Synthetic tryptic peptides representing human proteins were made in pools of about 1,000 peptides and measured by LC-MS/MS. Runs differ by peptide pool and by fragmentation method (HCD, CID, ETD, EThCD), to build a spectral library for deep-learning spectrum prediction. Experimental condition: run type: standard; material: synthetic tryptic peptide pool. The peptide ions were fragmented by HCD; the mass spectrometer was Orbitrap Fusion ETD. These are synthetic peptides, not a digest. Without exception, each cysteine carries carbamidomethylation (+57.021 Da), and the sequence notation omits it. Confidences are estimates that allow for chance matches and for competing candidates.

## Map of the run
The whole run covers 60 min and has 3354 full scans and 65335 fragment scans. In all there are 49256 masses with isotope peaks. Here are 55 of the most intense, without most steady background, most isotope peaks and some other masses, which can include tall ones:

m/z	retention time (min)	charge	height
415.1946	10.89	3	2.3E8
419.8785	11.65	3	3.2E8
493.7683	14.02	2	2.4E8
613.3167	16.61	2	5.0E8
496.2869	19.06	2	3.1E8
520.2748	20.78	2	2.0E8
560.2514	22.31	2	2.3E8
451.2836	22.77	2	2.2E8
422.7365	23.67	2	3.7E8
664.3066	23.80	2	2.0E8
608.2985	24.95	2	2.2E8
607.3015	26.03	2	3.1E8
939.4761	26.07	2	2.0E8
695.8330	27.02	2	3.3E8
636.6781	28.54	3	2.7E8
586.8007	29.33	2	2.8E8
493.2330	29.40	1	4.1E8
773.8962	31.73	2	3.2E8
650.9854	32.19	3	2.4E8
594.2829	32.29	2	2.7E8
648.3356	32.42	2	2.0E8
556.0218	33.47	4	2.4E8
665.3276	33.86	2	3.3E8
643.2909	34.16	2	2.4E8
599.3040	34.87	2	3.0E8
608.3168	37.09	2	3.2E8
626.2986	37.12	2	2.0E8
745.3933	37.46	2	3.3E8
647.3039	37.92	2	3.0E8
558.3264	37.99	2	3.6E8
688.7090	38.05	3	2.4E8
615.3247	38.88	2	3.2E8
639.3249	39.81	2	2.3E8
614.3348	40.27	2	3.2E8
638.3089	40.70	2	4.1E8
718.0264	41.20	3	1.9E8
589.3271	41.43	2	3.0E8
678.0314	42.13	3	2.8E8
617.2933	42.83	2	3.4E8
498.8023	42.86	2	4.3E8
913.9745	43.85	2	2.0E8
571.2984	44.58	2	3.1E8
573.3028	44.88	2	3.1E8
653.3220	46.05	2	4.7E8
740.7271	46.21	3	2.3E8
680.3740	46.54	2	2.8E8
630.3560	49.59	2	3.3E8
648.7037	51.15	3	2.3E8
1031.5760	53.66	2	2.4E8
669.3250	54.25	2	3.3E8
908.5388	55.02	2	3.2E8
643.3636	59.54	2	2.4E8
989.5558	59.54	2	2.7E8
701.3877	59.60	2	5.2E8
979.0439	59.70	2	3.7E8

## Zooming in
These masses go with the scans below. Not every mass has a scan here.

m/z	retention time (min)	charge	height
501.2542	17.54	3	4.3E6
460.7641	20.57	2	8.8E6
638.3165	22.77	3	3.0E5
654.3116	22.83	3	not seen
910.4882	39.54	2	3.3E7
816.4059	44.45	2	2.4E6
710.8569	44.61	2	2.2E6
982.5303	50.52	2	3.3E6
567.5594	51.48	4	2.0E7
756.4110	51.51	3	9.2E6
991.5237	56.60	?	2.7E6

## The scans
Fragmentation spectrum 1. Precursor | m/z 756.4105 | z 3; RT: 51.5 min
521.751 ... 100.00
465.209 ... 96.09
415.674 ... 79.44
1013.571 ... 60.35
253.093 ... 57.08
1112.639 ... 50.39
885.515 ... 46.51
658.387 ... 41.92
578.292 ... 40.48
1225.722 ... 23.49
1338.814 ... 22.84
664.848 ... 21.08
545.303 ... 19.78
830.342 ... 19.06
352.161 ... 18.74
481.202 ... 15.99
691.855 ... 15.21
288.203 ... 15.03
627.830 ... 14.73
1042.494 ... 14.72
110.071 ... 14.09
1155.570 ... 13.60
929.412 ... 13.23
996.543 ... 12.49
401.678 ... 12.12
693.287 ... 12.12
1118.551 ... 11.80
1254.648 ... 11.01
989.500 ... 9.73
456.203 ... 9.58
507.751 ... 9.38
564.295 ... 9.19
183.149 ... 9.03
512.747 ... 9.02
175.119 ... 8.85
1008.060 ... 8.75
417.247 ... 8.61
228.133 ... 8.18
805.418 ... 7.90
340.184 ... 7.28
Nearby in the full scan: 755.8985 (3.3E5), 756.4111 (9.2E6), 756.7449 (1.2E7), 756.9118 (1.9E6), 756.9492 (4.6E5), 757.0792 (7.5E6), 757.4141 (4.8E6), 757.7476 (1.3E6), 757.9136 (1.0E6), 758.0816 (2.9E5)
Marked peaks: 175.119 [y1], 288.203 [y2], 417.247 [y3], 545.303 [y4], 658.387 [y5], 885.515 [y7], 1013.571 [y8], 1112.639 [y9], 1225.722 [y10], 1338.814 [y11], 1008.060 [y17²⁺], 253.093 [b2], 352.161 [b3], 481.202 [b4], 693.287 [b6], 830.342 [b7], 415.674 [b7²⁺], 929.412 [b8], 465.209 [b8²⁺], 1042.494 [b9], 521.751 [b9²⁺], 1155.570 [b10], 578.292 [b10²⁺], 1254.648 [b11], 627.830 [b11²⁺], 691.855 [b12²⁺], 805.418 [b14²⁺], 996.543 [y8-NH3], 456.203 [b8-H2O²⁺], 512.747 [b9-H2O²⁺], 228.133 [internal-VQ], 110.071 [imm. H]
Call: DHVEPDHVLIVQQVLQELR
Certainty: 0.99
Not ruled out: -

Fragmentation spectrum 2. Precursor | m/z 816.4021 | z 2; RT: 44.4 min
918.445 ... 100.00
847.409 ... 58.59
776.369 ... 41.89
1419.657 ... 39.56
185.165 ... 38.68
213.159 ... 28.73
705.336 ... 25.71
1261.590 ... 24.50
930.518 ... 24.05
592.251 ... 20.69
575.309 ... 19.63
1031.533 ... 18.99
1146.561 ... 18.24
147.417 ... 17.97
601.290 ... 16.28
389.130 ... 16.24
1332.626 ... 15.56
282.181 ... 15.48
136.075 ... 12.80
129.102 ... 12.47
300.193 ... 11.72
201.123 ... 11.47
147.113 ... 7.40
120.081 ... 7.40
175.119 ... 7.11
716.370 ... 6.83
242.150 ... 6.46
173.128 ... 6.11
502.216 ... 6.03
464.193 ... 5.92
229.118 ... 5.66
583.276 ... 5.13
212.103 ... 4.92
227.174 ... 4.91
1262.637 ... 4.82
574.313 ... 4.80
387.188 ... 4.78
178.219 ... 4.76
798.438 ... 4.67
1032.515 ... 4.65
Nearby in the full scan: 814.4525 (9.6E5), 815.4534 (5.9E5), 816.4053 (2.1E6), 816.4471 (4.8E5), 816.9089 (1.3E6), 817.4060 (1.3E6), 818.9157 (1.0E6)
Marked peaks: 175.119 [y1], 464.193 [y3], 592.251 [y4], 705.336 [y5], 776.369 [y6], 847.409 [y7], 918.445 [y8], 1031.533 [y9], 1146.561 [y10], 1261.590 [y11], 1332.626 [y12], 1419.657 [y13], 213.159 [b2], 300.193 [b3], 601.290 [b6], 282.181 [b3-H2O], 583.276 [b6-H2O], 185.165 [a2], 173.128 [internal-LS-CO], 201.123 [internal-LS], 229.118 [internal-DI], 242.150 [internal-LQ], 387.188 [internal-LSAD], 389.130 [internal-SADD]
Call: VLSADDIAAALQECR
Certainty: 0.90
Not ruled out: -

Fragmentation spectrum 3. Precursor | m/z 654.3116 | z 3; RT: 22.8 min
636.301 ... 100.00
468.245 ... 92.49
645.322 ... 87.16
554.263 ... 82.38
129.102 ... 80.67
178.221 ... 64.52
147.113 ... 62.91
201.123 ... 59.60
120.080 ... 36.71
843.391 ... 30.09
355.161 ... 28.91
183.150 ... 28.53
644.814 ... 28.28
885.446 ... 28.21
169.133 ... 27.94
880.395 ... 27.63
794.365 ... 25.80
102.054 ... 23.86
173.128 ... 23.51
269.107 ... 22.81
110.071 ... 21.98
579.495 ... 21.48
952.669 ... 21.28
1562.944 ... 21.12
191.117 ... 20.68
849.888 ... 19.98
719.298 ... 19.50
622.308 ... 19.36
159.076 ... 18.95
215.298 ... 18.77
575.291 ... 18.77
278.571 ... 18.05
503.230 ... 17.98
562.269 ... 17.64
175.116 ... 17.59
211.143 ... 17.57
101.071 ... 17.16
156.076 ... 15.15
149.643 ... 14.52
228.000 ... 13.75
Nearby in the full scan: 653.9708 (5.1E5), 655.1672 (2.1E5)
Marked peaks: no ion series assigned
Call: unidentified

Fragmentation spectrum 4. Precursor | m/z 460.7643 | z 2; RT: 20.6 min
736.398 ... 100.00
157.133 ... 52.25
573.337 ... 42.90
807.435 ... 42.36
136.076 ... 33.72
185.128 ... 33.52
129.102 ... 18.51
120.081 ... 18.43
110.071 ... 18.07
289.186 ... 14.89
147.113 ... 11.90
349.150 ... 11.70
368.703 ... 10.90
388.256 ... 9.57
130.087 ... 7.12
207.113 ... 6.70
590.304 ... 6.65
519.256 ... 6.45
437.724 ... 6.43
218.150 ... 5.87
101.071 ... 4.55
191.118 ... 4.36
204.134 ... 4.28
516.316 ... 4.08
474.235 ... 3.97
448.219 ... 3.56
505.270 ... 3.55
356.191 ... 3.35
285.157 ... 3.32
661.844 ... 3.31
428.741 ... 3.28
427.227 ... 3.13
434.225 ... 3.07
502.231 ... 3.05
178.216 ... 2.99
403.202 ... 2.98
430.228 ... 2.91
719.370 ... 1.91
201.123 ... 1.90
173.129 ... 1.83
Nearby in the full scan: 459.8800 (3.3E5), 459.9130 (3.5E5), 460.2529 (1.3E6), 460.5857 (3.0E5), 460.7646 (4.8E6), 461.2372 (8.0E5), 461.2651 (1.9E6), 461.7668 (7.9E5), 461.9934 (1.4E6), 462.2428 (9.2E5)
Marked peaks: 147.113 [y1], 218.150 [y2], 289.186 [y3], 388.256 [y4], 516.316 [y5], 573.337 [y6], 736.398 [y7], 368.703 [y7²⁺], 807.435 [y8], 185.128 [b2], 129.102 [y1-H2O], 130.087 [y1-NH3], 201.123 [y2-NH3], 719.370 [y7-NH3], 157.133 [a2], 285.157 [internal-GQV], 349.150 [internal-YGQ], 356.191 [internal-GQVA], 448.219 [internal-YGQV], 101.071 [imm. Q], 136.076 [imm. Y]
Call: LAYGQVAAK
Certainty: 0.99
Not ruled out: -

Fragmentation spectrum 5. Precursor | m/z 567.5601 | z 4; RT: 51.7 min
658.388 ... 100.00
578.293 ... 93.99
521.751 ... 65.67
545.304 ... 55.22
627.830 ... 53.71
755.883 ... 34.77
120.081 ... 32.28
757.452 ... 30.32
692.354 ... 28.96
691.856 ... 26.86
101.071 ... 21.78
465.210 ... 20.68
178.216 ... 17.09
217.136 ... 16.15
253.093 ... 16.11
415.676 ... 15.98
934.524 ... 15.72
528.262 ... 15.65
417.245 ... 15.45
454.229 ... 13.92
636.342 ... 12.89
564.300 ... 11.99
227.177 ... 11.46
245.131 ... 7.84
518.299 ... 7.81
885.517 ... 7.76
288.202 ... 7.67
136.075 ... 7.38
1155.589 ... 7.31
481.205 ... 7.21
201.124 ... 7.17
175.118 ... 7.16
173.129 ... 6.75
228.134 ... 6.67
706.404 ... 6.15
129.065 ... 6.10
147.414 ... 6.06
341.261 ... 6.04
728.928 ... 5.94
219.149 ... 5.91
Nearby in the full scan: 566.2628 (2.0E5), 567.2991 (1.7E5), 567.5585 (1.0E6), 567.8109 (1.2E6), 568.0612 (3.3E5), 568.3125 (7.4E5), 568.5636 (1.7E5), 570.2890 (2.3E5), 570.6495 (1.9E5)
Same neutral mass as scan 1, in a different charge state and at about the same time. The peaks in common include that scan's b11²⁺, b12²⁺, y1, y2, y3, y4, y5 and y7.
Marked peaks: 175.118 [y1], 288.202 [y2], 417.245 [y3], 545.304 [y4], 658.388 [y5], 757.452 [y6], 885.517 [y7], 253.093 [b2], 481.205 [b4], 415.676 [b7²⁺], 465.210 [b8²⁺], 521.751 [b9²⁺], 1155.589 [b10], 578.293 [b10²⁺], 627.830 [b11²⁺], 691.856 [b12²⁺], 755.883 [b13²⁺], 227.177 [internal-LI], 228.134 [internal-VQ], 101.071 [imm. Q], 692.354 [b12²⁺+i]
Call: DHVEPDHVLIVQQVLQELR
Certainty: 0.99
Not ruled out: -

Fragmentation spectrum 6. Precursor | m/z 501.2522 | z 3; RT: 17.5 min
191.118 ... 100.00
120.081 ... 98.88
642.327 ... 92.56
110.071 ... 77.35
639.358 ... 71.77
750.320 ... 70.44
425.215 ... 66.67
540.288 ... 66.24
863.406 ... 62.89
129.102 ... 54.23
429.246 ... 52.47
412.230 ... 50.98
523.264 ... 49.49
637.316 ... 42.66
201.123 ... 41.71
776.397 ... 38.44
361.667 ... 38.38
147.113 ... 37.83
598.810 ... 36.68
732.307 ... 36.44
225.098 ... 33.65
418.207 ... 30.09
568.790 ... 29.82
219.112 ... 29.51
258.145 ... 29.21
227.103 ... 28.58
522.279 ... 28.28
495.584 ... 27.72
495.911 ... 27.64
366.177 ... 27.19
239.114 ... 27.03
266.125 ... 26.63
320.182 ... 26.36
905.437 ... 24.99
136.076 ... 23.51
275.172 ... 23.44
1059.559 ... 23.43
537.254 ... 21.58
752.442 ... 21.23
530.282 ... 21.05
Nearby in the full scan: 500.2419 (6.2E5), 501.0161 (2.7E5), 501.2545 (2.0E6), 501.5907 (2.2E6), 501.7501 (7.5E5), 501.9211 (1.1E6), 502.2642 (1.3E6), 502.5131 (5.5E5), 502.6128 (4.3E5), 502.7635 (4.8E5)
Marked peaks: 147.113 [y1], 275.172 [y2], 412.230 [y3], 540.288 [y4], 639.358 [y5], 320.182 [y5²⁺], 752.442 [y6], 1059.559 [y9], 530.282 [y9²⁺], 598.810 [y10²⁺], 642.327 [y11²⁺], 219.112 [b2], 750.320 [b7], 863.406 [b8], 129.102 [y1-H2O], 258.145 [y2-NH3], 522.279 [y4-H2O], 523.264 [y4-NH3], 732.307 [b7-H2O], 537.254 [b10-NH3²⁺], 191.118 [a2], 495.584 [parent-NH3³⁺], 225.098 [internal-SH], 266.125 [internal-QH], 110.071 [imm. H], 120.081 [imm. F], 136.076 [imm. Y], 495.911 [parent-NH3³⁺+i]
Call: AFSHGSYLVQHQK
Certainty: 0.90
Not ruled out: -

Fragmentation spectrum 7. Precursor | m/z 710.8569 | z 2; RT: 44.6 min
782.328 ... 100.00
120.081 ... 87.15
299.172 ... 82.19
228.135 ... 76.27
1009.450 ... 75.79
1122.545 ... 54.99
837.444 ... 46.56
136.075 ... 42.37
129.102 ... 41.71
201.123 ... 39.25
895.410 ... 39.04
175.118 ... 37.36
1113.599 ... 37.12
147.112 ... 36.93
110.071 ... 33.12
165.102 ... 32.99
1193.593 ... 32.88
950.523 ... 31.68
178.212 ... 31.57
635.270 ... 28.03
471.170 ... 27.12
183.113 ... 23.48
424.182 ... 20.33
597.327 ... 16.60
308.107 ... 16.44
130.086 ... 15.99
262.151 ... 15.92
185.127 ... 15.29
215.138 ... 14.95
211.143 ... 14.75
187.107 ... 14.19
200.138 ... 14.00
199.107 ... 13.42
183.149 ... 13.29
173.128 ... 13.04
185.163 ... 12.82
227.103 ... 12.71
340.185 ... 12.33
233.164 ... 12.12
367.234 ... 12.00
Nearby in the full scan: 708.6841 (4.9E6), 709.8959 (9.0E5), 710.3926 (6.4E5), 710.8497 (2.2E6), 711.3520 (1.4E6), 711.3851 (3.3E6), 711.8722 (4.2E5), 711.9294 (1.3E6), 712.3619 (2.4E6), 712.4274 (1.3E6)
Marked peaks: 175.118 [y1], 262.151 [y2], 635.270 [y5], 782.328 [y6], 895.410 [y7], 1009.450 [y8], 1122.545 [y9], 1193.593 [y10], 228.135 [b2], 299.172 [b3], 200.138 [a2], 185.127 [internal-AL], 120.081 [imm. F]
Call: LNALNIFEEDSR
Certainty: 0.99
Not ruled out: -

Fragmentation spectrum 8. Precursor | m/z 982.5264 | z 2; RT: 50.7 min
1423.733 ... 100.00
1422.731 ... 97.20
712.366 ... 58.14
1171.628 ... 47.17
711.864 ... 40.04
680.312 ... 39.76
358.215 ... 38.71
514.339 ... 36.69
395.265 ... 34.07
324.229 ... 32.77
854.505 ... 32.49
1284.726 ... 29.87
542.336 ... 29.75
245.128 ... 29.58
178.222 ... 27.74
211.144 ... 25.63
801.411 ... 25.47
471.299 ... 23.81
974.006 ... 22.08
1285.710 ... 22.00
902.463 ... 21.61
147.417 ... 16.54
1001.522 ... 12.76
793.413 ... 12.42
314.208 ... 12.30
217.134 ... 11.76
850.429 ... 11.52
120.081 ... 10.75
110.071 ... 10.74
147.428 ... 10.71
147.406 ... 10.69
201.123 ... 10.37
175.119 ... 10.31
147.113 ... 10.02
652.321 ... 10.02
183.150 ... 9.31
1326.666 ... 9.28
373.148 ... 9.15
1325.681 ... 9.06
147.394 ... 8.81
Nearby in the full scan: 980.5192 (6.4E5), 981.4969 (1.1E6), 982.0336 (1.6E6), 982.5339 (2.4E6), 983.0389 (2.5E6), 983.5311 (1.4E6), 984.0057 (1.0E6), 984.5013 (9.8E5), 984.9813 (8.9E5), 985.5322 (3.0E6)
Marked peaks: 147.113 [y1], 1325.681 [y11], 1422.731 [y12], 711.864 [y12²⁺], 245.128 [b2], 358.215 [b3], 471.299 [b4], 542.336 [b5], 1171.628 [b11], 1284.726 [b12], 217.134 [a2], 514.339 [a5], 974.006 [parent-NH3²⁺], 324.229 [internal-PLL], 395.265 [internal-PLLA], 120.081 [imm. F], 712.366 [y12²⁺+i], 1285.710 [b12+i], 1326.666 [y11+i], 1423.733 [y12+i]
Call: FPLLAPPTNYGLYEQLK
Certainty: 0.99
Not ruled out: -

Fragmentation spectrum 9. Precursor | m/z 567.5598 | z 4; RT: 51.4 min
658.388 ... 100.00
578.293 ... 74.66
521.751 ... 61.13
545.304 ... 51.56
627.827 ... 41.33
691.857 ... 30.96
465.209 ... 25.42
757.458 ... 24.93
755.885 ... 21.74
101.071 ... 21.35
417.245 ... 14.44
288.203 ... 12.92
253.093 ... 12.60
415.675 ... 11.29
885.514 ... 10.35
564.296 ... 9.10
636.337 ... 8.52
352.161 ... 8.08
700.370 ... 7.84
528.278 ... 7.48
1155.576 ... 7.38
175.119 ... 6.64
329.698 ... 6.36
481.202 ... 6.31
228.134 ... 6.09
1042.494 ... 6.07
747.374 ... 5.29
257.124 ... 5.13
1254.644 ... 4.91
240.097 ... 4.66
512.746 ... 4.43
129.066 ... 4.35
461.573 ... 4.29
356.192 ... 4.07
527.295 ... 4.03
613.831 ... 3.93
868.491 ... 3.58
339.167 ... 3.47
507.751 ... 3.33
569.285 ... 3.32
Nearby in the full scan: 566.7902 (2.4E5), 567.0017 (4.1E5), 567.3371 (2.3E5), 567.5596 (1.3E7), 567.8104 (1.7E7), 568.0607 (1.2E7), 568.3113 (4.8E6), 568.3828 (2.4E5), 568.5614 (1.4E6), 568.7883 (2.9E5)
The same neutral mass as scan 1, in a different charge state and at about the same time. Shared peaks include scan 1's b11²⁺, b12²⁺, y1, y2, y3, y4, y5 and y7.
Marked peaks: 175.119 [y1], 288.203 [y2], 417.245 [y3], 545.304 [y4], 658.388 [y5], 329.698 [y5²⁺], 757.458 [y6], 885.514 [y7], 253.093 [b2], 352.161 [b3], 481.202 [b4], 415.675 [b7²⁺], 465.209 [b8²⁺], 1042.494 [b9], 521.751 [b9²⁺], 1155.576 [b10], 578.293 [b10²⁺], 1254.644 [b11], 627.827 [b11²⁺], 691.857 [b12²⁺], 461.573 [b12³⁺], 755.885 [b13²⁺], 527.295 [y4-H2O], 528.278 [y4-NH3], 868.491 [y7-NH3], 512.746 [b9-H2O²⁺], 569.285 [b10-H2O²⁺], 747.374 [b13-NH3²⁺], 228.134 [internal-VQ], 257.124 [internal-QQ], 356.192 [internal-VQQ], 101.071 [imm. Q]
Call: DHVEPDHVLIVQQVLQELR
Certainty: 0.99
Not ruled out: -

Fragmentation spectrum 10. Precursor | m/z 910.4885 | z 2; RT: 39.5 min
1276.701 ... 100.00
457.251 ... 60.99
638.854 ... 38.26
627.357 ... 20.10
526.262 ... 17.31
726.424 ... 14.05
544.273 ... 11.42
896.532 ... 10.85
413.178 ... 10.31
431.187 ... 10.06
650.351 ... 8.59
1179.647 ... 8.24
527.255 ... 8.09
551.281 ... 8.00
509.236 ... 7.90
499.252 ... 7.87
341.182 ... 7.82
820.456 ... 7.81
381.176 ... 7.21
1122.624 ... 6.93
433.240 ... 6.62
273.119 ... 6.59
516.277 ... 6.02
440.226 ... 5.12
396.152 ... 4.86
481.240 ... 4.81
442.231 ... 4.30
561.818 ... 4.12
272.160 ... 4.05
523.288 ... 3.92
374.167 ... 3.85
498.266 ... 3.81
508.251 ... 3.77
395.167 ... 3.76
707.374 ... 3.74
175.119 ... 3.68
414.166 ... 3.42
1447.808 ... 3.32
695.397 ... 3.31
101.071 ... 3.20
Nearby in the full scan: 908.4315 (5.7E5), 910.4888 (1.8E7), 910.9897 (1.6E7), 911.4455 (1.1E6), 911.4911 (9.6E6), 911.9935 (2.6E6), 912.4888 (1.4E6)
Marked peaks: 175.119 [y1], 457.251 [y4], 627.357 [y6], 726.424 [y7], 896.532 [y9], 1122.624 [y11], 561.818 [y11²⁺], 1179.647 [y12], 1276.701 [y13], 638.854 [y13²⁺], 695.397 [y14²⁺], 273.119 [b3], 374.167 [b4], 431.187 [b5], 544.273 [b6], 440.226 [y4-NH3], 413.178 [b5-H2O], 414.166 [b5-NH3], 526.262 [b6-H2O], 516.277 [a6], 272.160 [internal-TGL], 381.176 [internal-PGPE], 551.281 [internal-PGPEGI], 101.071 [imm. Q]
Call: SGQTGLPGPEGIVGIPGQR
Certainty: 0.99
Not ruled out: -

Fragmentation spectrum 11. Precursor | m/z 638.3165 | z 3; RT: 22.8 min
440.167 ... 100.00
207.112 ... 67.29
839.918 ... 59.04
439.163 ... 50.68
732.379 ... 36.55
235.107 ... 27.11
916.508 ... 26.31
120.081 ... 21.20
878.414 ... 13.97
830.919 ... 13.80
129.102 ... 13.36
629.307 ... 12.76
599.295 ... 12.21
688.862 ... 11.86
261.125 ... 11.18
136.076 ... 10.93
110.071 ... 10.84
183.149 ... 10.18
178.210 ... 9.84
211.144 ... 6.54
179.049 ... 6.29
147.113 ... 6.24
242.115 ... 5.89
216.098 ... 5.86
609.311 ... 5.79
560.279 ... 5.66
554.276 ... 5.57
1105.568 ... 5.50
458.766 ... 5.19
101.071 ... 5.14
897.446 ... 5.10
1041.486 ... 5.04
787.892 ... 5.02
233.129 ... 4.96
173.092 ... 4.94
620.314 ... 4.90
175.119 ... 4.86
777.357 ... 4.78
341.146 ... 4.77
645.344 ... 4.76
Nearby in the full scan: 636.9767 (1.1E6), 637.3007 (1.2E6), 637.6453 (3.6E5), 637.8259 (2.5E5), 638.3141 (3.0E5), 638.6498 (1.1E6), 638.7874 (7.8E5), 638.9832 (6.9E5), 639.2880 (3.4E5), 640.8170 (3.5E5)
Marked peaks: 878.414 [y8], 1105.568 [y10], 645.344 [y12²⁺], 688.862 [y13²⁺], 732.379 [y14²⁺], 839.918 [y16²⁺], 560.279 [y16³⁺], 609.311 [y17³⁺], 235.107 [b2], 787.892 [y15-NH3²⁺], 830.919 [y16-H2O²⁺], 207.112 [a2], 173.092 [internal-TA], 216.098 [internal-SQ], 101.071 [imm. Q], 110.071 [imm. H], 120.081 [imm. F]
Call: SFSQSSALARHQAVHTAD
Certainty: 0.90
Not ruled out: -

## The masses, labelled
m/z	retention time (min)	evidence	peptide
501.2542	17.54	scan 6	AFSHGSYLVQHQK
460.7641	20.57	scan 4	LAYGQVAAK
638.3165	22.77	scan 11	SFSQSSALARHQAVHTAD
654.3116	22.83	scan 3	unknown
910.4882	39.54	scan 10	SGQTGLPGPEGIVGIPGQR
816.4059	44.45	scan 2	VLSADDIAAALQECR
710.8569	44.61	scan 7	LNALNIFEEDSR
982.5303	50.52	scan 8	FPLLAPPTNYGLYEQLK
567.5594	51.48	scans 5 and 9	DHVEPDHVLIVQQVLQELR
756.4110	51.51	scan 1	DHVEPDHVLIVQQVLQELR
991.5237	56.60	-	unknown